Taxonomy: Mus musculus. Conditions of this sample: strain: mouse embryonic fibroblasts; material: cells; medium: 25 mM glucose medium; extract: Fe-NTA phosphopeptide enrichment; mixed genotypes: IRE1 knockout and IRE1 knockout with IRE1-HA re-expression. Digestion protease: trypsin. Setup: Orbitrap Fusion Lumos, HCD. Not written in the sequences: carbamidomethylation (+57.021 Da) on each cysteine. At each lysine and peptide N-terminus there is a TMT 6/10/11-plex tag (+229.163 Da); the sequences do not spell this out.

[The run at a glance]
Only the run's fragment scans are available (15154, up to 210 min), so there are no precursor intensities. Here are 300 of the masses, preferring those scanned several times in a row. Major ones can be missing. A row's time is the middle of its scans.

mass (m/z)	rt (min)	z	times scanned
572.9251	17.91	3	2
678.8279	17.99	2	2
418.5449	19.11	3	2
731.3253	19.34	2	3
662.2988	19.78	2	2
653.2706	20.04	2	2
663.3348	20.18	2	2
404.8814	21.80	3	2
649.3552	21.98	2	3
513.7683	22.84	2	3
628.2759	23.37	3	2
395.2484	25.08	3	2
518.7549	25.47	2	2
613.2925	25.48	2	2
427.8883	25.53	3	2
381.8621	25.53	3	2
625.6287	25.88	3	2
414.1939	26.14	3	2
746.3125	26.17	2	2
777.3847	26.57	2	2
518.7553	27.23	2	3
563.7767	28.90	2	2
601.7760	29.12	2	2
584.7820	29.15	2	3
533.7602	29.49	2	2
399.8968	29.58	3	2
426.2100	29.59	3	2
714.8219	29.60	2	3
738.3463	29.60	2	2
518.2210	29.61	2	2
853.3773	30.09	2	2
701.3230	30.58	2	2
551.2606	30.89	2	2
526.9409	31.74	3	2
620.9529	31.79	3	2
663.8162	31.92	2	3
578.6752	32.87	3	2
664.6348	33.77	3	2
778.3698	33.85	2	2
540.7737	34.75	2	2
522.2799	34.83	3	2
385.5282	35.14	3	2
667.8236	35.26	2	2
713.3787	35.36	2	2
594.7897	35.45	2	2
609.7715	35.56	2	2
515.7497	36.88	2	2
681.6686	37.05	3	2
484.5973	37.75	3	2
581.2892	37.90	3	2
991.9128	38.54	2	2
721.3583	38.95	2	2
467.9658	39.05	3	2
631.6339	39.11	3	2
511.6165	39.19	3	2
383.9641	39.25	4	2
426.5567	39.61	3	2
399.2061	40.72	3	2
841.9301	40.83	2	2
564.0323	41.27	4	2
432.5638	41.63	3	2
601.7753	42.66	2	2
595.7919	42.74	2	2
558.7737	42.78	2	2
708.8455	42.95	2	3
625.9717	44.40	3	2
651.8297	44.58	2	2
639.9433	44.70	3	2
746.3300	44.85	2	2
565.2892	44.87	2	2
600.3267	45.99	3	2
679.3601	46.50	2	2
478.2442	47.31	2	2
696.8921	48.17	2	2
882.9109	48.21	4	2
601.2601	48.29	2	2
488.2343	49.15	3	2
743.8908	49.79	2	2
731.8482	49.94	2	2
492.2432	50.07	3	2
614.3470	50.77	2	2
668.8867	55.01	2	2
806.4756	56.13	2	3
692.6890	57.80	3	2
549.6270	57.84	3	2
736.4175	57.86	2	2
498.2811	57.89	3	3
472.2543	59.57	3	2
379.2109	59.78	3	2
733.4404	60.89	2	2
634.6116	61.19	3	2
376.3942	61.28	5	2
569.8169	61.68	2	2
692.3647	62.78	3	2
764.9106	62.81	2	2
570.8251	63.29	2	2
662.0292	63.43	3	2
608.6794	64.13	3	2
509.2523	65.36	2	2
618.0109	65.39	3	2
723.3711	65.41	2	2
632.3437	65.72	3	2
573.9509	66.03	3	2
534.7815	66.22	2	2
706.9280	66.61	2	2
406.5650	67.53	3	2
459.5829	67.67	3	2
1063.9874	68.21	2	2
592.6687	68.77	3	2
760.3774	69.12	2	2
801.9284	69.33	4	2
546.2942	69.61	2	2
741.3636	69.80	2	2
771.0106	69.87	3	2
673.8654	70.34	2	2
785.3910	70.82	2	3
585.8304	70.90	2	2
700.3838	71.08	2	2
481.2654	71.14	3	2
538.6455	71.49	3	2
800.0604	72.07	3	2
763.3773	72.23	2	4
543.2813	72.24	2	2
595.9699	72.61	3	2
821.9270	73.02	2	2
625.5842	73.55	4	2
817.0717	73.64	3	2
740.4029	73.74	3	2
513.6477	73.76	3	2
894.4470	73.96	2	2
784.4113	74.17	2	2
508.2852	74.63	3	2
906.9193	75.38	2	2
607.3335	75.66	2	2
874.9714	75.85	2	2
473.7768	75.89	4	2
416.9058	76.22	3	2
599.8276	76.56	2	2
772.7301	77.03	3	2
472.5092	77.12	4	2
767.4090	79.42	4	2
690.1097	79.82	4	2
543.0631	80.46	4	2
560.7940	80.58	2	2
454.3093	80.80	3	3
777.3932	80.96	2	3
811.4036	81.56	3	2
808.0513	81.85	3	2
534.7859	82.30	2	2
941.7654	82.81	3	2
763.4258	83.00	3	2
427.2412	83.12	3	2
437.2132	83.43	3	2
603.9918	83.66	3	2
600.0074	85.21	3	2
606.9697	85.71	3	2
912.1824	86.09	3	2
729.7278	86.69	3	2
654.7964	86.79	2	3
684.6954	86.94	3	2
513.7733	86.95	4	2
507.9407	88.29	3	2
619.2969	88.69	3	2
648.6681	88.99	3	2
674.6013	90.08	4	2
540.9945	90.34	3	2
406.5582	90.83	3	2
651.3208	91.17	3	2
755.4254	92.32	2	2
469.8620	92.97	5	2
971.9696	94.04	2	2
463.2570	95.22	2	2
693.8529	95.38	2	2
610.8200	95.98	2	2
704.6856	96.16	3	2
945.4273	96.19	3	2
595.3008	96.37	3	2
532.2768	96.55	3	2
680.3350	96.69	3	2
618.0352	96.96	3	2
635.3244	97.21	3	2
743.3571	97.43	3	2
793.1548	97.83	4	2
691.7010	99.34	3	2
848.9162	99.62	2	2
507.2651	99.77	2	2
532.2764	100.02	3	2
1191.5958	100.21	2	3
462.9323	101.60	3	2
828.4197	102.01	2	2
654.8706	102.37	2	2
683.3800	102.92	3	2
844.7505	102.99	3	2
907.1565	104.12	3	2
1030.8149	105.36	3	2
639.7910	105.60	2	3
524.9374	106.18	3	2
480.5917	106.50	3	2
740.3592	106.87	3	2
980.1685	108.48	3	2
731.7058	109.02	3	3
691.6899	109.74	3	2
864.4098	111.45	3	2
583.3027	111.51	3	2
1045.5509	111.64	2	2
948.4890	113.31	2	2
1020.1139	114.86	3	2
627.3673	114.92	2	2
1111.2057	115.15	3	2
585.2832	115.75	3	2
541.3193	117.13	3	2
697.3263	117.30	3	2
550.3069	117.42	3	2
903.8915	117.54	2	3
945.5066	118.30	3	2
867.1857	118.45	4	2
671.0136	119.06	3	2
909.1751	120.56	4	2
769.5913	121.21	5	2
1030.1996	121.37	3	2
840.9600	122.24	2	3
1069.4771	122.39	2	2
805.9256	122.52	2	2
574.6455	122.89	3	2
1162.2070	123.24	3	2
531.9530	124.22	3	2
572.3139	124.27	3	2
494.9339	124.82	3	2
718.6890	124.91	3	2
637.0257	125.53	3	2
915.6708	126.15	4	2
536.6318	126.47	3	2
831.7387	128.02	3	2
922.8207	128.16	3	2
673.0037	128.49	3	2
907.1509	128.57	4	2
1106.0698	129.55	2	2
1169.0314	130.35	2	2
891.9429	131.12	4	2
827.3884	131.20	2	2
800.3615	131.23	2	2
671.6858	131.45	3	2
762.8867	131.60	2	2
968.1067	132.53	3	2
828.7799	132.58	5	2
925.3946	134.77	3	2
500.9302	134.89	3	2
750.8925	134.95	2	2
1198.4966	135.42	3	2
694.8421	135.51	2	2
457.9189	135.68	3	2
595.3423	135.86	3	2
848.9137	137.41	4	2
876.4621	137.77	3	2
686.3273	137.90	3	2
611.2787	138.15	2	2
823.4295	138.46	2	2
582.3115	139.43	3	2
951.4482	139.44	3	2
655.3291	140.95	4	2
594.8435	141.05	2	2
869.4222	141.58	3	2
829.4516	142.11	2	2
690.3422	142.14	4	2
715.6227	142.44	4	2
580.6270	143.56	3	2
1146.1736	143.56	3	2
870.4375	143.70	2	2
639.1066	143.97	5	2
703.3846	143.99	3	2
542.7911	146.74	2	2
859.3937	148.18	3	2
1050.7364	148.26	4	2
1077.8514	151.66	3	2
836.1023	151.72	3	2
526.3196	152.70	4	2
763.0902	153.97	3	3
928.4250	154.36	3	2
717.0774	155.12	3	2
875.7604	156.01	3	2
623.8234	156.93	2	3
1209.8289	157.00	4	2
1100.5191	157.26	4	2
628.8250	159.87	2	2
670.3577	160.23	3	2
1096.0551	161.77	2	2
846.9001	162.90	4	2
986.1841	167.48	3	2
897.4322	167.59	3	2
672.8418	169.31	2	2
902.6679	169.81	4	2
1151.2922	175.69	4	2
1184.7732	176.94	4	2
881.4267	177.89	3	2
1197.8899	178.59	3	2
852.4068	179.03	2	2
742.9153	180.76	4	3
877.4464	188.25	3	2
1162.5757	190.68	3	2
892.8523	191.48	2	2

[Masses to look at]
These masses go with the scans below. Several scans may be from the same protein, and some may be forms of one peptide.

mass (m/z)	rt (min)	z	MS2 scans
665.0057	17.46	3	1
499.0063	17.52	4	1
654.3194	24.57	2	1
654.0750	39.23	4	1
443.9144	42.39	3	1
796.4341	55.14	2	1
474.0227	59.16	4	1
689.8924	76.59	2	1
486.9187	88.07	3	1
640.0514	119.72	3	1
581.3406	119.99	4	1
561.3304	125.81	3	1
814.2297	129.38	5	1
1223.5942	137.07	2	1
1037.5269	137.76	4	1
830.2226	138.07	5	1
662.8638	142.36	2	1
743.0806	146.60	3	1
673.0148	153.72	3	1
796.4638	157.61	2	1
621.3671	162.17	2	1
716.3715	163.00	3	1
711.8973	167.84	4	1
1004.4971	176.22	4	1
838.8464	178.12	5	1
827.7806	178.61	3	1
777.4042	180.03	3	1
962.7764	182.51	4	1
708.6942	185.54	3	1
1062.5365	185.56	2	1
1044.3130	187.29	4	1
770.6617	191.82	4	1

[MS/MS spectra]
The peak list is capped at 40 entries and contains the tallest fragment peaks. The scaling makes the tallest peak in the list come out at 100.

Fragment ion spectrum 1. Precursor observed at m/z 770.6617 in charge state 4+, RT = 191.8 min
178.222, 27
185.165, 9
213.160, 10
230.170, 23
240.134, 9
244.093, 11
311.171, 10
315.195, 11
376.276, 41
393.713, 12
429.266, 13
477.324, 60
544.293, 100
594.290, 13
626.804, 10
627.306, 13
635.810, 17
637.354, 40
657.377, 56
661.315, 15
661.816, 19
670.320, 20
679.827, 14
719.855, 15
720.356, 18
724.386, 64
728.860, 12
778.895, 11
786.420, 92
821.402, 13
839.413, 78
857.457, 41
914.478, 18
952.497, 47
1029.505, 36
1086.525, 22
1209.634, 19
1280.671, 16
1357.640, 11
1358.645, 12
Suggested sequence: AQDIEAGDGTTSVVIIAGSLLDSCTK, probability 0.99
Source protein: T-complex protein 1 subunit delta (Cct4, P80315)
Fragment assignments:
mz,ion
185.165,int(VI-CO)
213.160,int(VI)
230.170,cleaved tag
244.093,int(QD)
376.276,y1
429.266,b2
477.324,y2
544.293,b3
637.354,y3
657.377,b4
724.386,y4
786.420,b5
821.402,y5-H2O
839.413,y5
857.457,b6
914.478,b7
952.497,y6
1029.505,b8
1086.525,b9
1209.634,y9
1280.671,y10
1357.640,b12-H2O
1358.645,b12-H2O isotope

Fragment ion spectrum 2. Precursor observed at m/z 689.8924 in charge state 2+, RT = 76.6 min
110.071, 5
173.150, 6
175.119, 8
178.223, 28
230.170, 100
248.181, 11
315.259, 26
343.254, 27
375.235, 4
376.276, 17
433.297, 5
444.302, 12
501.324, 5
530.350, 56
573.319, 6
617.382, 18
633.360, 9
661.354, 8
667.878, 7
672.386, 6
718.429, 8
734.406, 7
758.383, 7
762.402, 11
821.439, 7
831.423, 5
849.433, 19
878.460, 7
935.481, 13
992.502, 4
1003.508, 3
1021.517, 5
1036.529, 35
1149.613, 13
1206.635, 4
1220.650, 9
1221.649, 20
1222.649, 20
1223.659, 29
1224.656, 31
Suggested sequence: ITGCTSPGK, probability 0.99
Source protein: T-complex protein 1 subunit delta (Cct4, P80315)
Fragment assignments:
mz,ion
230.170,cleaved tag
315.259,a1
343.254,b1
376.276,y1
433.297,y2
444.302,b2
501.324,b3
530.350,y3
617.382,y4
633.360,a4
661.354,b4
718.429,y5
734.406,a5
762.402,b5
821.439,a6
831.423,b6-H2O
849.433,b6
878.460,y6
935.481,y7
1003.508,b8
1036.529,y8

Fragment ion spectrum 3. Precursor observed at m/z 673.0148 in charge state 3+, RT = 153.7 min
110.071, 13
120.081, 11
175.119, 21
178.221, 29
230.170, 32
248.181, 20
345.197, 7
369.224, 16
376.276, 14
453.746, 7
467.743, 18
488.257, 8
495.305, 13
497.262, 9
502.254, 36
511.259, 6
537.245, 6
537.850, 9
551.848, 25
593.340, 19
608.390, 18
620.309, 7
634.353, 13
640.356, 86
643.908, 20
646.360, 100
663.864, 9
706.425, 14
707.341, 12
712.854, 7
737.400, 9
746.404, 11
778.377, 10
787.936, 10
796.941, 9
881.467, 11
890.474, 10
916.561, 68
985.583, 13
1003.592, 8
Suggested sequence: DSTSSARS(+79.97)PLIFLASR, probability 0.99
Source protein: G-protein coupled receptor 39 (Gpr39, Q5U431)
Fragment assignments:
mz,ion
120.081,imm. F
175.119,y1
230.170,cleaved tag
345.197,b1
467.743,b7²⁺
502.254,b8-H3PO4²⁺
593.340,y5
620.309,b4
640.356,parent-H3PO4³⁺
663.864,b11-H3PO4²⁺
706.425,y6
707.341,b5
712.854,b11²⁺
737.400,b12-H3PO4²⁺
778.377,b6
787.936,y15-H3PO4²⁺
916.561,y8
985.583,y9-H3PO4

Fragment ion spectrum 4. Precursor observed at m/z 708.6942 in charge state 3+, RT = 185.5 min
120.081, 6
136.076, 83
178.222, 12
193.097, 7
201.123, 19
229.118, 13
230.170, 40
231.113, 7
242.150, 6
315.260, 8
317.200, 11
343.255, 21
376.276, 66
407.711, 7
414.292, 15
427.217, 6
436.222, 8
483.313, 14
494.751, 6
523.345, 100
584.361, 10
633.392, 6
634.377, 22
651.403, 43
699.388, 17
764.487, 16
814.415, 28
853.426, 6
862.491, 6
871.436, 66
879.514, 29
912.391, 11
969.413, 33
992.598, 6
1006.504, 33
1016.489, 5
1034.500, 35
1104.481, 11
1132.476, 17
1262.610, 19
Suggested sequence: LAS(+79.97)TDDGYIDLQFK, probability 0.85; else LAST(+79.97)DDGYIDLQFK, probability 0.10
Source protein: Transmembrane protein 230 (Tmem230, Q8CIB6)
Fragment assignments for the first candidate:
mz,ion
120.081,imm. F
136.076,imm. Y
201.123,int(ID-CO)
229.118,int(ID)
230.170,cleaved tag
242.150,int(LQ)
315.260,a1
343.255,b1
376.276,y1
414.292,b2
483.313,b3-H3PO4
523.345,y2
584.361,b4-H3PO4
633.392,y3-H2O
634.377,y3-NH3
651.403,y3
699.388,b5-H3PO4
764.487,y4
814.415,b6-H3PO4
862.491,y5-NH3
871.436,b7-H3PO4
879.514,y5
912.391,b6
969.413,b7
992.598,y6
1034.500,b8-H3PO4
1104.481,a8
1132.476,b8
1262.610,b10-H3PO4

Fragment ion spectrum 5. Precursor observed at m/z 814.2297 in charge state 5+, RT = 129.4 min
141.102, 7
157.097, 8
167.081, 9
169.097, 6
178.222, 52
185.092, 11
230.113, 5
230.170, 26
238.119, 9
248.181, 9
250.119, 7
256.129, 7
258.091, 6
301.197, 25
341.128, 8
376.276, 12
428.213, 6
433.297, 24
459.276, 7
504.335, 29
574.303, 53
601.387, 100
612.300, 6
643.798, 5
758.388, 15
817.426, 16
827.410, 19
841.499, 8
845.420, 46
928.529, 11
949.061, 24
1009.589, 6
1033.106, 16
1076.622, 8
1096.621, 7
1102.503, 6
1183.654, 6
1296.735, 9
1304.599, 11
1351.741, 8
Suggested sequence: TQDPSSPCTTPSPTTQSPAPSAIKDSPSAIPAGK, probability 0.90
Source protein: Chromatin assembly factor 1 subunit B (Chaf1b, Q9D0N7)
Fragment assignments:
mz,ion
141.102,int(PA-CO)
157.097,int(PS-CO)
167.081,int(PS-H2O)
169.097,int(PA)
185.092,int(PS)
230.113,int(TQ)
230.170,cleaved tag
238.119,int(SPA-H2O)
256.129,int(SPA)
258.091,int(PC)
301.197,y4²⁺
376.276,y1
428.213,int(PTTQ)
433.297,y2
459.276,b2
504.335,y3
574.303,b3
601.387,y4
612.300,int(PSPTTQ)
758.388,b5
817.426,a6
827.410,b6-H2O
841.499,int(PSAIKD)
845.420,b6
949.061,y15²⁺
1033.106,y17²⁺
1076.622,y18²⁺
1102.503,b8
1304.599,b10

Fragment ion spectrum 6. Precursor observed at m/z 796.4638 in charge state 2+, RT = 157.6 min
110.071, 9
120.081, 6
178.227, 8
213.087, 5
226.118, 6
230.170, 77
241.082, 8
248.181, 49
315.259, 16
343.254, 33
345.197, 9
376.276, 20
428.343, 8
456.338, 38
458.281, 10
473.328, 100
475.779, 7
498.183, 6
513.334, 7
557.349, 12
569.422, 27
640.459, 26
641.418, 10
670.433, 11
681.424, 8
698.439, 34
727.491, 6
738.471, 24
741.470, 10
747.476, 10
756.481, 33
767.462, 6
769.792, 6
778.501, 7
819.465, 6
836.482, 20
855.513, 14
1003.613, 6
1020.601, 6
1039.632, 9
Suggested sequence: LILASS(+79.97)PQPK, probability 0.99
Source protein: Protein FAM193A (Fam193a, Q8CGI1)
Fragment assignments:
mz,ion
226.118,int(PQ)
230.170,cleaved tag
315.259,a1
343.254,b1
376.276,y1
428.343,a2
456.338,b2
473.328,y2
569.422,b3
640.459,b4
698.439,y4
727.491,b5
747.476,parent-H3PO4²⁺
767.462,y5-H3PO4

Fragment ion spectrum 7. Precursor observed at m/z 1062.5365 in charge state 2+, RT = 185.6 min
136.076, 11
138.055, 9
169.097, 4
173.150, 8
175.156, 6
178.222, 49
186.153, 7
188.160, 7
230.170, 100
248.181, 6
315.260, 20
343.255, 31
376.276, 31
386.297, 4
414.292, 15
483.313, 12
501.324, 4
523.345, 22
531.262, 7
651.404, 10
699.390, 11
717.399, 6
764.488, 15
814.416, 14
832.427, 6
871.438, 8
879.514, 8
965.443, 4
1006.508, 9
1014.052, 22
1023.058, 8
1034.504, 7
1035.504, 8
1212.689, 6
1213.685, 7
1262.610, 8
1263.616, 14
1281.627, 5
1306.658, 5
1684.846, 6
Same neutral mass as scan 4, at another charge and at about the same time. A modification may sit on another residue here, which would move the fragments between the two sites. Shared peaks include scan 4's b1, b2, y1, y2, y3, y4 and y5.
Suggested sequence: LAST(+79.97)DDGYIDLQFK, probability 0.85; else LAS(+79.97)TDDGYIDLQFK, probability 0.15
Source protein: Transmembrane protein 230 (Tmem230, Q8CIB6)
Fragment assignments for the first candidate:
mz,ion
136.076,imm. Y
230.170,cleaved tag
315.260,a1
343.255,b1
376.276,y1
386.297,a2
414.292,b2
483.313,b3-H2O
501.324,b3
523.345,y2
651.404,y3
699.390,b5-H3PO4
764.488,y4
814.416,b6-H3PO4
871.438,b7-H3PO4
879.514,y5
1034.504,b8-H3PO4
1035.504,b8-H3PO4 isotope
1212.689,y8
1213.685,y8 isotope
1262.610,b10-H3PO4

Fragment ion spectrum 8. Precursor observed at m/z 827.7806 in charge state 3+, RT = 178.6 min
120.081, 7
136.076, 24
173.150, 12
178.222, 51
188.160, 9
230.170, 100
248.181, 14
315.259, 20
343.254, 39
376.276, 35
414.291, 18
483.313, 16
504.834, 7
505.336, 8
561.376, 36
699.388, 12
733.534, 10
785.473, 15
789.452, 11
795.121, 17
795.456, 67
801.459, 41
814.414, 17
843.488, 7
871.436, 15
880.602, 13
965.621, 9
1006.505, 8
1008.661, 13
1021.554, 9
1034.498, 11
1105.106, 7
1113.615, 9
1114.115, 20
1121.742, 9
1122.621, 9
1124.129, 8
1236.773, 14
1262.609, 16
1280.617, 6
Against scan 4, the neutral mass is about 357.26 Da heavier. Shared peaks include that scan's b1, b2 and y1. Shifted by that mass: scan 4's y2 to 880.602 (y3 here), y3 to 1008.661 (y4 here), y4 to 1121.742 (y5 here), y5 to 1236.773 (y6 here).
Suggested sequence: LAS(+79.97)TDDGYIDLQFKK, probability 0.90; else LAST(+79.97)DDGYIDLQFKK, probability 0.10
Source protein: Transmembrane protein 230 (Tmem230, Q8CIB6)
Fragment assignments for the first candidate:
mz,ion
120.081,imm. F
136.076,imm. Y
230.170,cleaved tag
315.259,a1
343.254,b1
376.276,y1
414.291,b2
483.313,b3-H3PO4
504.834,y4²⁺
505.336,int(FK)
561.376,y5²⁺
699.388,b5-H3PO4
733.534,y2
785.473,y9²⁺
795.121,parent-H3PO4³⁺
814.414,b6-H3PO4
871.436,b7-H3PO4
880.602,y3
1008.661,y4
1034.498,b8-H3PO4
1121.742,y5
1236.773,y6
1262.609,b10-H3PO4

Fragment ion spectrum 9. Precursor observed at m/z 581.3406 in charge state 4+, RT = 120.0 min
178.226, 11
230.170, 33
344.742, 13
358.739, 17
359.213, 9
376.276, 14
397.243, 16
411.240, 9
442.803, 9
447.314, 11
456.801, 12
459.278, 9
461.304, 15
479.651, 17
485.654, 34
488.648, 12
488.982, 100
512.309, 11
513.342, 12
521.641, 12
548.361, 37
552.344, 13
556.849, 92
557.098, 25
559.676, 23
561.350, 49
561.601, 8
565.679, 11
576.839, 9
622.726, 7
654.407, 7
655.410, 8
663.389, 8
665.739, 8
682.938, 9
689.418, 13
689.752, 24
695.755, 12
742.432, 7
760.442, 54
Suggested sequence: EKPVLSIRT(+79.97)PDTAK, probability 0.85; else EKPVLS(+79.97)IRTPDTAK, probability 0.10
Source protein: Chromatin assembly factor 1 subunit B (Chaf1b, Q9D0N7)
Fragment assignments for the first candidate:
mz,ion
230.170,cleaved tag
358.739,b2²⁺
359.213,b1
376.276,y1
397.243,int(PVLS)
447.314,y2
456.801,b4²⁺
461.304,b8³⁺
513.342,b5²⁺
521.641,b9³⁺
548.361,y3
576.839,parent-H2O⁴⁺
663.389,y4
682.938,b8-NH3²⁺
742.432,y5-H2O
760.442,y5

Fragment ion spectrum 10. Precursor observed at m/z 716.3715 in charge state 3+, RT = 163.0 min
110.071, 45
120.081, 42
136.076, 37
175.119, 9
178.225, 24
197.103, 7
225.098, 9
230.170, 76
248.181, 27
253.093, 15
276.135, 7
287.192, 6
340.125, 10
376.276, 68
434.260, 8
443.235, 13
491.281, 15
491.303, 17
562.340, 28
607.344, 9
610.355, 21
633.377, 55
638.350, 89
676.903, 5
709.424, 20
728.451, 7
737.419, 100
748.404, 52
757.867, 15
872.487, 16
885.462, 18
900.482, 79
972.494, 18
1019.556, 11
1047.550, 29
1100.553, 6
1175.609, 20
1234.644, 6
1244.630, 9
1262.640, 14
Suggested sequence: GFGFVYFQSHDAADK, probability 0.99
Source protein: Heterogeneous nuclear ribonucleoprotein A0 (Hnrnpa0, Q9CX86)
Fragment assignments:
mz,ion
110.071,imm. H
120.081,imm. F
136.076,imm. Y
197.103,int(SH-CO)
225.098,int(SH)
230.170,cleaved tag
253.093,int(HD)
276.135,int(FQ)
287.192,b1
340.125,int(SHD)
376.276,y1
434.260,b2
443.235,y6²⁺
491.281,b3
491.303,y2
562.340,y3
610.355,a4
633.377,y4
638.350,b4
709.424,a5
737.419,b5
748.404,y5
757.867,b11²⁺
872.487,a6
885.462,y6
900.482,b6
972.494,y7
1019.556,a7
1047.550,b7
1100.553,y8
1175.609,b8
1234.644,a9
1244.630,b9-H2O
1262.640,b9

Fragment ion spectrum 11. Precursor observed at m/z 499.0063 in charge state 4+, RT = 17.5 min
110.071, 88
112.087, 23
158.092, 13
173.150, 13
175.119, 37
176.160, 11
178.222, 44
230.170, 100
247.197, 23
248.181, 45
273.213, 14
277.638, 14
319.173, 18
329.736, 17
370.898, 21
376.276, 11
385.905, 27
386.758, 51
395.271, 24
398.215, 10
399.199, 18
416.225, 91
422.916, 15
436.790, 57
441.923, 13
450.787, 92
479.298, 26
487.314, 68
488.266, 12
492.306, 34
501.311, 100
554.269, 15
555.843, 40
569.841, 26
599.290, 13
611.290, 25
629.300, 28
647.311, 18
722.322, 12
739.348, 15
Suggested sequence: AKNQTHQGSS(+79.97)PGSR, probability 0.75; else AKNQTHQGS(+79.97)SPGSR, probability 0.20
Source protein: Chromatin assembly factor 1 subunit B (Chaf1b, Q9D0N7)
Fragment assignments for the first candidate:
mz,ion
110.071,imm. H
112.087,imm. R-NH3
158.092,y1-NH3
175.119,y1
230.170,cleaved tag
273.213,a1
319.173,y3
329.736,b2²⁺
386.758,b3²⁺
398.215,y4-H2O
399.199,y4-NH3
416.225,y4
422.916,b7³⁺
441.923,b8³⁺
450.787,b4²⁺
492.306,b5-H2O²⁺
501.311,b5²⁺
569.841,b6²⁺
629.300,y7-H3PO4

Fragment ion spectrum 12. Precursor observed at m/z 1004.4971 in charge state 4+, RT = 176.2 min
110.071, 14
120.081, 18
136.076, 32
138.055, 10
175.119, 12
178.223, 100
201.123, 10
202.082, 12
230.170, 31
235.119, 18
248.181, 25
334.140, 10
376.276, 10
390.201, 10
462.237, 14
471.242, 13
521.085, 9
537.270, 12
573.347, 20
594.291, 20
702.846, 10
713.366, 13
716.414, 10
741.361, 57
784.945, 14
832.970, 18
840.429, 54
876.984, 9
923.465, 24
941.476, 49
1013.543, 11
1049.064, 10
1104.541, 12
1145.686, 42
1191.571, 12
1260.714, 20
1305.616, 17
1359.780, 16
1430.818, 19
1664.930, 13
Suggested sequence: CFGFVTYSNVEEADAAMAASPHAVDGNTVELKR, probability 0.90
Source protein: Heterogeneous nuclear ribonucleoprotein A0 (Hnrnpa0, Q9CX86)
Fragment assignments:
mz,ion
110.071,imm. H
120.081,imm. F
136.076,imm. Y
175.119,y1
201.123,int(VT)
202.082,int(SN)
230.170,cleaved tag
235.119,int(PH)
390.201,b1
537.270,b2
573.347,y8²⁺
594.291,b3
713.366,a4
741.361,b4
832.970,y13²⁺
840.429,b5
923.465,b6-H2O
941.476,b6
1104.541,b7
1145.686,y8
1191.571,b8
1260.714,y9
1305.616,b9
1359.780,y10
1430.818,y11
1664.930,y13

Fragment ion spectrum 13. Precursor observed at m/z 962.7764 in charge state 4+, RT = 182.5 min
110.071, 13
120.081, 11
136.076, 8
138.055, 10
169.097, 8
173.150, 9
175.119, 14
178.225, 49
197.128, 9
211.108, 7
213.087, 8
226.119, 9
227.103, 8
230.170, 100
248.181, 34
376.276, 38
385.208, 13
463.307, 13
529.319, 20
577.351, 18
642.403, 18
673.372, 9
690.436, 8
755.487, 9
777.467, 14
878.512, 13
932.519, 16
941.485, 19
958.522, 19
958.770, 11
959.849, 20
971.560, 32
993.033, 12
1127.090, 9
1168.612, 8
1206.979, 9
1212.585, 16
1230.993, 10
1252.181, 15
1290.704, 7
Suggested sequence: GLEILTDMSRPVQLSDRETLLNSATTSLNSK, probability 0.90
Source protein: T-complex protein 1 subunit delta (Cct4, P80315)
Fragment assignments:
mz,ion
197.128,int(PV)
230.170,cleaved tag
376.276,y1
463.307,y2
529.319,b3
577.351,y3
642.403,b4
673.372,b10²⁺
690.436,y4
755.487,b5
777.467,y5
878.512,y6
932.519,y15²⁺
958.522,parent-NH3⁴⁺
958.770,parent-NH3⁴⁺ isotope
959.849,y24³⁺
971.560,b7
993.033,b16²⁺
1127.090,b18-NH3²⁺
1252.181,y21²⁺
1290.704,b21-NH3²⁺

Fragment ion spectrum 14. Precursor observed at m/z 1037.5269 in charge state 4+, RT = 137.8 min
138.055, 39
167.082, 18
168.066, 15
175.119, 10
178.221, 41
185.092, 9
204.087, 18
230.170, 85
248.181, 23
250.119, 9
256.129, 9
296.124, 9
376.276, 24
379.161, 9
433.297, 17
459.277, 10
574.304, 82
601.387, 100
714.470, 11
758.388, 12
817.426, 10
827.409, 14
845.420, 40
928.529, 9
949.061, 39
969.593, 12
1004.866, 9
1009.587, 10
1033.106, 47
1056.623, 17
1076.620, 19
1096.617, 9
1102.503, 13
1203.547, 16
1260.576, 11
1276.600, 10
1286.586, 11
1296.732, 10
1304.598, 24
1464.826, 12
Compared with scan 5, this peptide measures about 79.97 Da heavier. Recurring here: that scan's b8, b10, y1, y2, y4, y15²⁺, y17²⁺ and y18²⁺.
Suggested sequence: TQDPSSPCTTPS(+79.97)PTTQSPAPSAIKDSPSAIPAGK, probability 0.65; else TQDPSSPCTTPSPTTQS(+79.97)PAPSAIKDSPSAIPAGK, probability 0.10; else TQDPSSPCTTPSPT(+79.97)TQSPAPSAIKDSPSAIPAGK, probability 0.05; else TQDPSSPCTTPSPTT(+79.97)QSPAPSAIKDSPSAIPAGK, probability 0.05
Source protein: Chromatin assembly factor 1 subunit B (Chaf1b, Q9D0N7)
Fragment assignments for the first candidate:
mz,ion
167.082,int(PS-H2O)
185.092,int(PS)
230.170,cleaved tag
256.129,int(SPA)
376.276,y1
433.297,y2
459.277,b2
574.304,b3
601.387,y4
714.470,y5
758.388,b5
817.426,a6
827.409,b6-H2O
845.420,b6
949.061,y15²⁺
969.593,y8
1033.106,y17²⁺
1056.623,y9
1076.620,y18²⁺
1102.503,b8
1203.547,b9
1276.600,a10
1286.586,b10-H2O
1304.598,b10

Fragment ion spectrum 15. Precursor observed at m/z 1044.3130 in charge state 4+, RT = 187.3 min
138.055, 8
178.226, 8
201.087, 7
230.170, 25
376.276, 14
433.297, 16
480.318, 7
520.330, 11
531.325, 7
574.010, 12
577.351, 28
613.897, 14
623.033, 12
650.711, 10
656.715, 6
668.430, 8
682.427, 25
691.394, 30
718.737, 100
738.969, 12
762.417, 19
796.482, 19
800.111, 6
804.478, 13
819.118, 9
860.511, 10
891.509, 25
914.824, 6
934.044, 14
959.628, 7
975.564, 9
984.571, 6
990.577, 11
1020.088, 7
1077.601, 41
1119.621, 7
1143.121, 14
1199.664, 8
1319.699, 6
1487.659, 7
Suggested sequence: TIGTKPVAHIDQFTADMLGSAELAEEVSLNGSGK, probability 0.99
Source protein: T-complex protein 1 subunit delta (Cct4, P80315)
Fragment assignments:
mz,ion
201.087,int(AE)
230.170,cleaved tag
376.276,y1
433.297,y2
480.318,b5²⁺
520.330,y3
531.325,b11³⁺
574.010,b12³⁺
577.351,y4
613.897,b8²⁺
623.033,b13³⁺
656.715,b14³⁺
682.427,b9²⁺
691.394,y5
718.737,b16³⁺
738.969,b10²⁺
762.417,b17³⁺
796.482,b11²⁺
800.111,b18³⁺
804.478,y6
819.118,b19³⁺
860.511,b12²⁺
891.509,y7
914.824,b22³⁺
934.044,b13²⁺
959.628,b5
975.564,b14-H2O²⁺
984.571,b14²⁺
990.577,y8
1020.088,b15²⁺
1077.601,b16²⁺
1119.621,y9
1143.121,b17²⁺
1199.664,b18²⁺
1319.699,y11

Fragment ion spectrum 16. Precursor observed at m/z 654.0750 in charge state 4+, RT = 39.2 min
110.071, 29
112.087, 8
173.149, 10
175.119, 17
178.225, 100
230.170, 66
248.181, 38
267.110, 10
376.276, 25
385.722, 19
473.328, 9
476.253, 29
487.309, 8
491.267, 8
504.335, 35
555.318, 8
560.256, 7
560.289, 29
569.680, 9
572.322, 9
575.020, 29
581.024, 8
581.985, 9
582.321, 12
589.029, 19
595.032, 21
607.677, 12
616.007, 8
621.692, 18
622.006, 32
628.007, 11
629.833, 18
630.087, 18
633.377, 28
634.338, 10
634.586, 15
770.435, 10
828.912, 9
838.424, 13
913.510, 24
Suggested sequence: SSSS(+79.97)PDGSKGQESAHEQK, probability 0.75; else SSSSPDGS(+79.97)KGQESAHEQK, probability 0.05; else SSSSPDGSKGQES(+79.97)AHEQK, probability 0.05; else something unlisted, probability 0.15
Source protein: Ribonuclease H1 (Rnaseh1, O70338)
Fragment assignments for the first candidate:
mz,ion
110.071,imm. H
230.170,cleaved tag
376.276,y1
385.722,y4²⁺
487.309,y2-NH3
491.267,b3
504.335,y2
560.289,b4-H3PO4
581.985,y12³⁺
582.321,y12³⁺ isotope
633.377,y3
770.435,y4

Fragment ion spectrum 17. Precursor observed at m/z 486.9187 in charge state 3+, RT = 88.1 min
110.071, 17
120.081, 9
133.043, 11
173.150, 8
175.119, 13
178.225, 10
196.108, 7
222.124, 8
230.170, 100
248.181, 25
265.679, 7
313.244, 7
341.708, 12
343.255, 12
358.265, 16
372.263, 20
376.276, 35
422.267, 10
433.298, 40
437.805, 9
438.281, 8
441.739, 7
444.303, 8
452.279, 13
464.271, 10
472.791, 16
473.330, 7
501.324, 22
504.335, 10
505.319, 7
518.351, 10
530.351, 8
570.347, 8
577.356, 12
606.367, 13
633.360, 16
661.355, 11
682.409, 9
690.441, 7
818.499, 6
Compared with scan 2, the neutral mass is about 79.96 Da heavier. Shared peaks include scan 2's b1, b2, b3, b4, y1, y2 and y3.
Suggested sequence: ITGCTS(+79.97)PGK, probability 0.85; else ITGCT(+79.97)SPGK, probability 0.10
Source protein: T-complex protein 1 subunit delta (Cct4, P80315)
Fragment assignments for the first candidate:
mz,ion
133.043,imm. C(cam)
230.170,cleaved tag
265.679,y3²⁺
343.255,b1
358.265,y1-H2O
376.276,y1
433.298,y2
444.303,b2
473.330,a3
501.324,b3
530.351,y3
633.360,a4
661.355,b4

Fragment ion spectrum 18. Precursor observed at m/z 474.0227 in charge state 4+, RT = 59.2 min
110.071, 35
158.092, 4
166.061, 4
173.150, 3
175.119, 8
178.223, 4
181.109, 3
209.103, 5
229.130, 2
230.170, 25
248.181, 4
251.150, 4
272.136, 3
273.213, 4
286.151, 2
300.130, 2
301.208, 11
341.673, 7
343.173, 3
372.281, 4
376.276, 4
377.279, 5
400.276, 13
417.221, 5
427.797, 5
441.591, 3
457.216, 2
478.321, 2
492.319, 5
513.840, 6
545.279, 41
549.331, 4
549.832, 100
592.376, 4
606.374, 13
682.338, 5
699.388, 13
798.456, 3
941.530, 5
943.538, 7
Suggested sequence: AVPKEDIHAGGGGAR, probability 0.99
Source protein: Heterogeneous nuclear ribonucleoprotein A0 (Hnrnpa0, Q9CX86)
Fragment assignments:
mz,ion
110.071,imm. H
158.092,y1-NH3
175.119,y1
181.109,int(HA-CO)
209.103,int(HA)
229.130,y2-NH3
230.170,cleaved tag
251.150,int(IH)
273.213,a1
286.151,y3-NH3
301.208,b1
341.673,y8²⁺
343.173,y4-NH3
372.281,a2
400.276,b2
417.221,y5
427.797,b4²⁺
457.216,y6-NH3
492.319,b5²⁺
545.279,y7
549.832,b6²⁺
606.374,b7²⁺
682.338,y8
699.388,int(PKED)

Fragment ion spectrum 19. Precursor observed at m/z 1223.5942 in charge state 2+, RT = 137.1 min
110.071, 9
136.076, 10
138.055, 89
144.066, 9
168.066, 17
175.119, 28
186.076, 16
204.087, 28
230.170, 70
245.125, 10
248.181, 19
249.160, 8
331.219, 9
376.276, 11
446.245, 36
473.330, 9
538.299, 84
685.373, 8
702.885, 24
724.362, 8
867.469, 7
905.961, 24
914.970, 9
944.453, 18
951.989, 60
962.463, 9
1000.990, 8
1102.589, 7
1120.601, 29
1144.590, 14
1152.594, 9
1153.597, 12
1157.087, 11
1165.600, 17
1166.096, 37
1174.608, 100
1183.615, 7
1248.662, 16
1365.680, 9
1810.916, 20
Suggested sequence: TDGSIS(+79.97)GDRQPVTVADYISR, probability 0.55; else TDGS(+79.97)ISGDRQPVTVADYISR, probability 0.30
Source protein: RNA-binding protein FXR2 (Fxr2, Q9WVR4)
Fragment assignments for the first candidate:
mz,ion
136.076,imm. Y
175.119,y1
230.170,cleaved tag
245.125,y2-NH3
331.219,b1
446.245,b2
538.299,y4
685.373,b5-H2O
702.885,y12²⁺
724.362,y6
905.961,b16-H3PO4²⁺
944.453,b8-H3PO4
951.989,y18-H3PO4²⁺
1102.589,y10-H2O
1120.601,y10
1174.608,parent-H3PO4²⁺
1248.662,y11
1810.916,b16-H3PO4

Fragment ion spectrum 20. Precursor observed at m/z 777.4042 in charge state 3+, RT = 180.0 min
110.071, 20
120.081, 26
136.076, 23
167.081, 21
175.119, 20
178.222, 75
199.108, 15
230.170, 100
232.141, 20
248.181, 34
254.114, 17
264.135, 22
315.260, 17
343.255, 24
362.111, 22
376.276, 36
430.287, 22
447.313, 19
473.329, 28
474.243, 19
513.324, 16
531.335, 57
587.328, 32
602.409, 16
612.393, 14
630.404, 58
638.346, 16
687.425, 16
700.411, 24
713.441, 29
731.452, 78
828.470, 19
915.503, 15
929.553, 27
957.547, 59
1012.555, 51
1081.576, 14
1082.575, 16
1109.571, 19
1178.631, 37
Suggested sequence: LSTVTPEPPS(+79.97)PSQLLQNGR, probability 0.99
Source protein: Protein FAM193A (Fam193a, Q8CGI1)
Fragment assignments:
mz,ion
175.119,y1
199.108,int(TP)
230.170,cleaved tag
232.141,y2
315.260,a1
343.255,b1
362.111,int(PPS(+79.97))
430.287,b2
474.243,y4
513.324,b3-H2O
531.335,b3
587.328,y5
602.409,a4
612.393,b4-H2O
630.404,b4
638.346,y12-H3PO4²⁺
700.411,y6
713.441,b5-H2O
731.452,b5
828.470,y7
915.503,y8
929.553,a7
957.547,b7
1012.555,y9
1081.576,y10-H3PO4
1082.575,y10-H3PO4 isotope
1178.631,y11-H3PO4

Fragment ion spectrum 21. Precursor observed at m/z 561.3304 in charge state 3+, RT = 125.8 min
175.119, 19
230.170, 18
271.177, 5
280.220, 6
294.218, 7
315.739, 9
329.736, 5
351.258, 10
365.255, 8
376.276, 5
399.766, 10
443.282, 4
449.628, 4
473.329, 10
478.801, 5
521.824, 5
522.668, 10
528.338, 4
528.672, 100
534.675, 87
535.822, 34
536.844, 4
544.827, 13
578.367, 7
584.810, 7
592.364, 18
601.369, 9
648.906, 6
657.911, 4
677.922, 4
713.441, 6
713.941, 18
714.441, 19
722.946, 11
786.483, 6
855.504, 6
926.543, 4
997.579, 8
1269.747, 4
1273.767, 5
Suggested sequence: KAAS(+79.97)SANLLLR, probability 0.99
Source protein: Echinoderm microtubule-associated protein-like 3 (Eml3, Q8VC03)
Fragment assignments:
mz,ion
175.119,y1
230.170,cleaved tag
271.177,y2-NH3
294.218,b1²⁺
329.736,b2²⁺
365.255,b3²⁺
399.766,b4-H3PO4²⁺
443.282,b5-H3PO4²⁺
478.801,b6-H3PO4²⁺
528.672,parent-H3PO4³⁺
535.822,b7-H3PO4²⁺
584.810,b7²⁺
592.364,b8-H3PO4²⁺
648.906,b9-H3PO4²⁺
786.483,y7
855.504,y8-H3PO4
926.543,y9-H3PO4
997.579,y10-H3PO4

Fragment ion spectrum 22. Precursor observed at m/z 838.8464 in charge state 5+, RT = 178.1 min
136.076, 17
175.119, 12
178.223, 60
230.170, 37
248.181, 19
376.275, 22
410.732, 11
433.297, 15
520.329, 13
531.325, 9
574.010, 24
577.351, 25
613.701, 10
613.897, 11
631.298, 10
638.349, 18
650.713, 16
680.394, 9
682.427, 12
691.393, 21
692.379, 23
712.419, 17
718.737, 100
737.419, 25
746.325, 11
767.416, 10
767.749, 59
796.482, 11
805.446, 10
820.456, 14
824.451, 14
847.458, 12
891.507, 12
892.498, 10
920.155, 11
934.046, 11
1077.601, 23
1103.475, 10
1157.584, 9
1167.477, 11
Relative to scan 15, the neutral mass is about 15.97 Da heavier. Shared peaks include that scan's b16²⁺, b16³⁺, y1, y2, y3, y4, y5 and y7. Moved by the same mass, divided by the ion's charge: that scan's b17³⁺ to 767.749, b18³⁺ to 805.446, b19³⁺ to 824.451, b22³⁺ to 920.155.
Suggested sequence: TIGTKPVAHIDQFTADM(+15.99)LGSAELAEEVSLNGSGK, probability 0.90
Source protein: T-complex protein 1 subunit delta (Cct4, P80315)
Fragment assignments:
mz,ion
230.170,cleaved tag
376.275,y1
433.297,y2
520.329,y3
531.325,b11³⁺
574.010,b12³⁺
577.351,y4
613.897,b8²⁺
680.394,b15³⁺
682.427,b9²⁺
691.393,y5
718.737,b16³⁺
767.749,b17³⁺
796.482,b11²⁺
805.446,b18³⁺
824.451,b19³⁺
891.507,y7
920.155,b22³⁺
934.046,b13²⁺
1077.601,b16²⁺

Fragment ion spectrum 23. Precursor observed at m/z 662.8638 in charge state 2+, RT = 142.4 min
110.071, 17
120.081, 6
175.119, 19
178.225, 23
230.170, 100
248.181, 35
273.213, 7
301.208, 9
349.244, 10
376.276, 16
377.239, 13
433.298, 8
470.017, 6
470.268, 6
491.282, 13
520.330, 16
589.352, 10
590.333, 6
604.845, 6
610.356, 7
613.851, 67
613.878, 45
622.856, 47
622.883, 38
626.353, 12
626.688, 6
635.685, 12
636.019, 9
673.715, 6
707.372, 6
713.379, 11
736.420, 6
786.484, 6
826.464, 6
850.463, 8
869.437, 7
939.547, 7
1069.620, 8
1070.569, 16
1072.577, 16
Suggested sequence: AAS(+79.97)SANLLLR, probability 0.95
Source protein: Echinoderm microtubule-associated protein-like 3 (Eml3, Q8VC03)
Fragment assignments:
mz,ion
175.119,y1
230.170,cleaved tag
273.213,a1
301.208,b1
613.878,parent-H3PO4²⁺
713.379,b6-H3PO4
786.484,y7
826.464,b7-H3PO4
939.547,b8-H3PO4

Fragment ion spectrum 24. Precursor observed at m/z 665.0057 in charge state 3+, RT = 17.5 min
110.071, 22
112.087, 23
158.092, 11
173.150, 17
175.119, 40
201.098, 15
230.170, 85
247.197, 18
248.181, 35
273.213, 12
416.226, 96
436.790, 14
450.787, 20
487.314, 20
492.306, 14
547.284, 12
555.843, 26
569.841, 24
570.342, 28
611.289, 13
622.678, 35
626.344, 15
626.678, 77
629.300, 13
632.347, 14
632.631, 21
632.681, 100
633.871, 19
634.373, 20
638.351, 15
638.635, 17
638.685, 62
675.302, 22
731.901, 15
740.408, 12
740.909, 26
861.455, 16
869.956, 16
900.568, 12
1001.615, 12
Suggested sequence: AKNQTHQGSS(+79.97)PGSR, probability 0.85; else AKNQTHQGS(+79.97)SPGSR, probability 0.05
Source protein: Chromatin assembly factor 1 subunit B (Chaf1b, Q9D0N7)
Fragment assignments for the first candidate:
mz,ion
110.071,imm. H
112.087,imm. R-NH3
158.092,y1-NH3
175.119,y1
230.170,cleaved tag
273.213,a1
416.226,y4
450.787,b4²⁺
492.306,b5-H2O²⁺
569.841,b6²⁺
570.342,b6²⁺ isotope
629.300,y7-H3PO4
632.347,parent-H3PO4³⁺
633.871,b7²⁺
634.373,b7²⁺ isotope
740.408,b10-H3PO4²⁺
900.568,b4
1001.615,b5

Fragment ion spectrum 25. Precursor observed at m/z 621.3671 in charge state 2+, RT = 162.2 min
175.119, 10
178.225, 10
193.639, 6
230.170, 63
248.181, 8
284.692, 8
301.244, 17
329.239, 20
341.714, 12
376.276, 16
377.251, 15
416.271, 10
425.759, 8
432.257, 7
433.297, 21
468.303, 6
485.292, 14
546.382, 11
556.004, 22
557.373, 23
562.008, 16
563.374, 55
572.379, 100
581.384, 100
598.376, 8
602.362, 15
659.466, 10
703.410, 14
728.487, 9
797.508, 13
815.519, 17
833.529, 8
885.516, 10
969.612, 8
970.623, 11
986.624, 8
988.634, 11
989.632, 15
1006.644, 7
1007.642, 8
Suggested sequence: VSS(+79.97)LLGK, probability 0.95
Source protein: Solute carrier family 12 member 4 (Slc12a4, Q9JIS8)
Fragment assignments:
mz,ion
230.170,cleaved tag
301.244,a1
329.239,b1
376.276,y1
416.271,b2
433.297,y2
485.292,b3-H3PO4
546.382,y3
572.379,parent-H3PO4²⁺
598.376,b4-H3PO4
659.466,y4
728.487,y5-H3PO4
815.519,y6-H3PO4

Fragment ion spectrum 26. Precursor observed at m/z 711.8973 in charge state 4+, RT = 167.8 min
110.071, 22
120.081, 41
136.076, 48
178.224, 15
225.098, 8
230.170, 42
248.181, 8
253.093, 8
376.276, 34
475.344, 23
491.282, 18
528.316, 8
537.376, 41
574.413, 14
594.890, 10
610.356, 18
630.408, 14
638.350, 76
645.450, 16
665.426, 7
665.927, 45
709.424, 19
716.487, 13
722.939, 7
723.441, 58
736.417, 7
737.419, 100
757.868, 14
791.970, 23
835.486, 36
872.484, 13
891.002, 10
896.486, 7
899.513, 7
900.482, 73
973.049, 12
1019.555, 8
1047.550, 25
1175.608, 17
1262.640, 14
Against scan 10, the neutral mass is about 697.47 Da heavier. Recurring here: that scan's b4, b5, b6, b7, b8, b9, b11²⁺ and y1. Moved by the same mass, divided by the ion's charge: that scan's y6²⁺ to 791.970 (y11²⁺ here).
Suggested sequence: GFGFVYFQSHDAADKAAVVK, probability 0.99
Source protein: Heterogeneous nuclear ribonucleoprotein A0 (Hnrnpa0, Q9CX86)
Fragment assignments:
mz,ion
110.071,imm. H
120.081,imm. F
136.076,imm. Y
225.098,int(SH)
230.170,cleaved tag
253.093,int(HD)
376.276,y1
475.344,y2
491.282,b3
528.316,y11³⁺
537.376,y6²⁺
574.413,y3
594.890,y7²⁺
610.356,a4
630.408,y8²⁺
638.350,b4
645.450,y4
665.927,y9²⁺
709.424,a5
716.487,y5
723.441,y10²⁺
736.417,y16³⁺
737.419,b5
757.868,b11²⁺
791.970,y11²⁺
835.486,y12²⁺
872.484,a6
891.002,y13-NH3²⁺
899.513,y13²⁺
900.482,b6
973.049,y14²⁺
1019.555,a7
1047.550,b7
1175.608,b8
1262.640,b9

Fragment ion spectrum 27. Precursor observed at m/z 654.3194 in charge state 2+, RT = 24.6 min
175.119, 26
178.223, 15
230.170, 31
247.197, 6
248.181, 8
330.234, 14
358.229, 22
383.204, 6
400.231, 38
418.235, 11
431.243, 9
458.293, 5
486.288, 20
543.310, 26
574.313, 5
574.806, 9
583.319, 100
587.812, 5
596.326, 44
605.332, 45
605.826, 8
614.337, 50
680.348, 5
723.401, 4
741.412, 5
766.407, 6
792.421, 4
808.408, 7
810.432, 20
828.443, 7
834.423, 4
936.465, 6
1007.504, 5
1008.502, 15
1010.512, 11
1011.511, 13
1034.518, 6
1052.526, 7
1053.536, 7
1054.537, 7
Suggested sequence: QQGPTS(+79.97)PQR, probability 0.98
Source protein: Mitogen-activated protein kinase-binding protein 1 (Mapkbp1, Q6NS57)
Fragment assignments:
mz,ion
175.119,y1
230.170,cleaved tag
330.234,a1
358.229,b1
383.204,y3-NH3
400.231,y3
458.293,a2
486.288,b2
543.310,b3
605.332,parent-H3PO4²⁺
723.401,b5-H2O
741.412,b5
810.432,b6-H3PO4

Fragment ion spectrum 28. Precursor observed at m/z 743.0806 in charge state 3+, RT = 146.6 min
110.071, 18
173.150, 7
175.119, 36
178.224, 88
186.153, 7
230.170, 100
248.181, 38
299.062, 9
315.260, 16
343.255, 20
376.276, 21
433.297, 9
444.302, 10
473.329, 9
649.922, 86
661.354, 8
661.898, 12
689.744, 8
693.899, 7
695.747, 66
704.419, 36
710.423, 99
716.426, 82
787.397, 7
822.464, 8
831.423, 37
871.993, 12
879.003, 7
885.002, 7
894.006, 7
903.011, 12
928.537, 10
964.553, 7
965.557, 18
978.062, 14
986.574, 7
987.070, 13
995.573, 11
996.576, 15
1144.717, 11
Against scan 17, the neutral mass is about 768.49 Da heavier. Shared peaks include that scan's b1, b2 and b4. Shifted by that mass, divided by the ion's charge: scan 17's y3²⁺ to 649.922 (y10²⁺ here).
Suggested sequence: ITGCTS(+79.97)PGKTVTIVVR, probability 0.70; else ITGCT(+79.97)SPGKTVTIVVR, probability 0.25
Source protein: T-complex protein 1 subunit delta (Cct4, P80315)
Fragment assignments for the first candidate:
mz,ion
175.119,y1
230.170,cleaved tag
315.260,a1
343.255,b1
444.302,b2
473.329,a3
649.922,y10²⁺
661.354,b4
710.423,parent-H3PO4³⁺
822.464,b12-H3PO4²⁺
831.423,b6-H3PO4
879.003,b13-H3PO4²⁺
894.006,y15-H3PO4²⁺
928.537,b14-H3PO4²⁺

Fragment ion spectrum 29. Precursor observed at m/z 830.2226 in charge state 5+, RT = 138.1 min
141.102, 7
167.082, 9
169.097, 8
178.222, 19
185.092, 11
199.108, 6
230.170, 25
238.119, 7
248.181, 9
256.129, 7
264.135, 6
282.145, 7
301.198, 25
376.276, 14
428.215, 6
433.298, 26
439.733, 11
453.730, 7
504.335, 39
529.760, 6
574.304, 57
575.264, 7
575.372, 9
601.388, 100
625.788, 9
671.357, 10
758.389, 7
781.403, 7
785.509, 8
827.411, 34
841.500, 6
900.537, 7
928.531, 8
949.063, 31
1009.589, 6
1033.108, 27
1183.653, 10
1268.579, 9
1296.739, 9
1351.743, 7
Against scan 5, the neutral mass is about 79.96 Da heavier. Recurring here: that scan's b5, y1, y2, y3, y4, y4²⁺, y15²⁺ and y17²⁺.
Suggested sequence: TQDPSS(+79.97)PCTTPSPTTQSPAPSAIKDSPSAIPAGK, probability 0.65; else TQDPSSPCTTPS(+79.97)PTTQSPAPSAIKDSPSAIPAGK, probability 0.05; else TQDPSSPCTTPSPTTQS(+79.97)PAPSAIKDSPSAIPAGK, probability 0.05; else TQDPSSPCTT(+79.97)PSPTTQSPAPSAIKDSPSAIPAGK, probability 0.05; else something unlisted, probability 0.20
Source protein: Chromatin assembly factor 1 subunit B (Chaf1b, Q9D0N7)
Fragment assignments for the first candidate:
mz,ion
141.102,int(PA-CO)
167.082,int(PS-H2O)
169.097,int(PA)
185.092,int(PS)
199.108,int(TP)
230.170,cleaved tag
238.119,int(SPA-H2O)
256.129,int(SPA)
264.135,int(PSP-H2O)
282.145,int(PSP)
301.198,y4²⁺
376.276,y1
428.215,int(PTTQ)
433.298,y2
504.335,y3
574.304,b3
601.388,y4
671.357,b4
758.389,b5
785.509,y6
827.411,b6-H3PO4
841.500,int(PSAIKD)
900.537,y14²⁺
949.063,y15²⁺
1033.108,y17²⁺

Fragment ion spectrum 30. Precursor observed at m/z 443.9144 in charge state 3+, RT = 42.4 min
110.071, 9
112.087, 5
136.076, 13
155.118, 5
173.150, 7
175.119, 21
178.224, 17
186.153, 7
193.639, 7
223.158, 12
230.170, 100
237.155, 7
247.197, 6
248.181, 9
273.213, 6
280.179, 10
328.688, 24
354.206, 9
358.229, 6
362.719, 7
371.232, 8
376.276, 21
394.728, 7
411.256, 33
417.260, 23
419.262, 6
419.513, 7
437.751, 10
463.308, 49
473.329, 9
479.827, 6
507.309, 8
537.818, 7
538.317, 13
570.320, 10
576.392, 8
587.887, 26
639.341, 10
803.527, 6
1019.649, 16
Suggested sequence: RSNS(+79.97)ISK, probability 0.95
Source protein: LIM domain kinase 2 (Limk2, O54785)
Fragment assignments:
mz,ion
112.087,imm. R-NH3
193.639,b1²⁺
230.170,cleaved tag
237.155,b2²⁺
328.688,b4-H3PO4²⁺
376.276,y1
411.256,parent-H3PO4³⁺
463.308,y2
570.320,b3-NH3
576.392,y3

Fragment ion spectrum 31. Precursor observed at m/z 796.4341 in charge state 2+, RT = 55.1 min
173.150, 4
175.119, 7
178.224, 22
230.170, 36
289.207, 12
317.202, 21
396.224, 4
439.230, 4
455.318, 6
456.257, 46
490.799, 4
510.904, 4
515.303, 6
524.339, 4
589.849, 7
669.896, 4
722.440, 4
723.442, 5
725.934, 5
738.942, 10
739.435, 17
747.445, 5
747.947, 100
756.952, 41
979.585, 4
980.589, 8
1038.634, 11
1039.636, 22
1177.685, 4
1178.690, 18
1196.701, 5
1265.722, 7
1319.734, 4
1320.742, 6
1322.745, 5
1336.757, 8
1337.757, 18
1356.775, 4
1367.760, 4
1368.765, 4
Suggested sequence: SPTPKS(+79.97)PPSR, probability 0.90
Source protein: Alpha-parvin (Parva, Q9EPC1)
Fragment assignments:
mz,ion
175.119,y1
230.170,cleaved tag
289.207,a1
317.202,b1
439.230,y4-NH3
456.257,y4
515.303,b3
747.445,parent-H3PO4²⁺
979.585,y7-H3PO4
1038.634,b6-H3PO4
1177.685,y9-H3PO4

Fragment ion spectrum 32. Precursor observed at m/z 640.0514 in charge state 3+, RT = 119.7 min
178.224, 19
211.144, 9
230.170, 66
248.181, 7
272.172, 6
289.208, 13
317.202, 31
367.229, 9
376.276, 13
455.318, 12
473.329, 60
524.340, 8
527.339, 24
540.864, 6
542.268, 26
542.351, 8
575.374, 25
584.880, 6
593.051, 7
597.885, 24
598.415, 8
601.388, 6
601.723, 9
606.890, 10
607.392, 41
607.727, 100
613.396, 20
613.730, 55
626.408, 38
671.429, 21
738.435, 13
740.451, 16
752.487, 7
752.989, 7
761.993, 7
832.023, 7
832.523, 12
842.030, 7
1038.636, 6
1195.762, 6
Suggested sequence: SPLVPKS(+79.97)PTPK, probability 0.98
Source protein: Alpha-parvin (Parva, Q9EPC1)
Fragment assignments:
mz,ion
211.144,int(PL)
230.170,cleaved tag
289.208,a1
317.202,b1
376.276,y1
455.318,y2-H2O
473.329,y2
527.339,b3
540.864,b6²⁺
575.374,b7-H3PO4²⁺
597.885,y7-H3PO4²⁺
598.415,a4
607.392,parent-H3PO4³⁺
626.408,b4
671.429,y4
740.451,y5-H3PO4
752.487,y10-H3PO4²⁺
752.989,y10-H3PO4²⁺ isotope

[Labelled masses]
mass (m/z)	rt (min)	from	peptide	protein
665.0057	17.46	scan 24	AKNQTHQGSS(+79.97)PGSR (site uncertain)	Chaf1b
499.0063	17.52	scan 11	AKNQTHQGSS(+79.97)PGSR (site uncertain)	Chaf1b
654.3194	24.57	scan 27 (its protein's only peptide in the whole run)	QQGPTS(+79.97)PQR	Mapkbp1 (rests on one peptide)
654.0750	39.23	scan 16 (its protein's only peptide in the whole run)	SSSS(+79.97)PDGSKGQESAHEQK (site uncertain)	Rnaseh1 (rests on one peptide)
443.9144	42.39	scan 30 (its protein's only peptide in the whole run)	RSNS(+79.97)ISK	Limk2 (rests on one peptide)
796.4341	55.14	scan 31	SPTPKS(+79.97)PPSR	Parva
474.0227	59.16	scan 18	AVPKEDIHAGGGGAR	Hnrnpa0
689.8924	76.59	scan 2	ITGCTSPGK	Cct4
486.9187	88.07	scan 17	ITGCTS(+79.97)PGK (site uncertain)	Cct4
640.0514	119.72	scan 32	SPLVPKS(+79.97)PTPK	Parva
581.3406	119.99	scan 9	EKPVLSIRT(+79.97)PDTAK (site uncertain)	Chaf1b
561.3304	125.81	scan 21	KAAS(+79.97)SANLLLR	Eml3
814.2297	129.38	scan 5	TQDPSSPCTTPSPTTQSPAPSAIKDSPSAIPAGK	Chaf1b
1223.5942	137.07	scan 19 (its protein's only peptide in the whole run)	TDGSIS(+79.97)GDRQPVTVADYISR (site uncertain)	Fxr2 (rests on one peptide)
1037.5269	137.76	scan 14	TQDPSSPCTTPS(+79.97)PTTQSPAPSAIKDSPSAIPAGK (site uncertain)	Chaf1b
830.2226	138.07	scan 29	TQDPSS(+79.97)PCTTPSPTTQSPAPSAIKDSPSAIPAGK (site uncertain)	Chaf1b
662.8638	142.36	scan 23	AAS(+79.97)SANLLLR	Eml3
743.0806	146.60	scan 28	ITGCTS(+79.97)PGKTVTIVVR (site uncertain)	Cct4
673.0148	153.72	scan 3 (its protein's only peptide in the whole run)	DSTSSARS(+79.97)PLIFLASR	Gpr39 (rests on one peptide)
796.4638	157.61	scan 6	LILASS(+79.97)PQPK	Fam193a
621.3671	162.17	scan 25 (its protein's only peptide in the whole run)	VSS(+79.97)LLGK	Slc12a4 (rests on one peptide)
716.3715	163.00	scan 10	GFGFVYFQSHDAADK	Hnrnpa0
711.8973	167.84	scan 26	GFGFVYFQSHDAADKAAVVK	Hnrnpa0
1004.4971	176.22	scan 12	CFGFVTYSNVEEADAAMAASPHAVDGNTVELKR	Hnrnpa0
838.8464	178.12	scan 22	TIGTKPVAHIDQFTADM(+15.99)LGSAELAEEVSLNGSGK	Cct4
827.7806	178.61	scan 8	LAS(+79.97)TDDGYIDLQFKK (site uncertain)	Tmem230
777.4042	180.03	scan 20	LSTVTPEPPS(+79.97)PSQLLQNGR	Fam193a
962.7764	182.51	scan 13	GLEILTDMSRPVQLSDRETLLNSATTSLNSK	Cct4
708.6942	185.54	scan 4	LAS(+79.97)TDDGYIDLQFK (site uncertain)	Tmem230
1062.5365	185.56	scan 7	LAST(+79.97)DDGYIDLQFK (site uncertain)	Tmem230
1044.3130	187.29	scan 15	TIGTKPVAHIDQFTADMLGSAELAEEVSLNGSGK	Cct4
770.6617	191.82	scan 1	AQDIEAGDGTTSVVIIAGSLLDSCTK	Cct4

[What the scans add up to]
- Scans 1, 2, 13, 15, 17, 22 and 28: 5 peptides of T-complex protein 1 subunit delta (Cct4, P80315). These scans cover residues 97-122, 144-174, 339-372 and 376-391 of its 539 residues.
- Scans 4, 7 and 8: 2 peptides of Transmembrane protein 230 (Tmem230, Q8CIB6). These scans cover residues 22-36 of its 120 residues.
- Scans 5, 9, 11, 14, 24 and 29: 3 peptides of Chromatin assembly factor 1 subunit B (Chaf1b, Q9D0N7). These scans cover residues 393-406, 408-421 and 431-464 of its 572 residues.
- Scans 6 and 20: 2 peptides of Protein FAM193A (Fam193a, Q8CGI1). These scans cover residues 1127-1155 of its 1231 residues.
- Scans 10, 12, 18 and 26: 4 peptides of Heterogeneous nuclear ribonucleoprotein A0 (Hnrnpa0, Q9CX86). These scans cover residues 49-81, 140-159 and 173-187 of its 305 residues.
- Scans 21 and 23: 2 peptides of Echinoderm microtubule-associated protein-like 3 (Eml3, Q8VC03). These scans cover residues 174-184 of its 897 residues.
- Scans 31 and 32: 2 peptides of Alpha-parvin (Parva, Q9EPC1). These scans cover residues 8-23 of its 372 residues.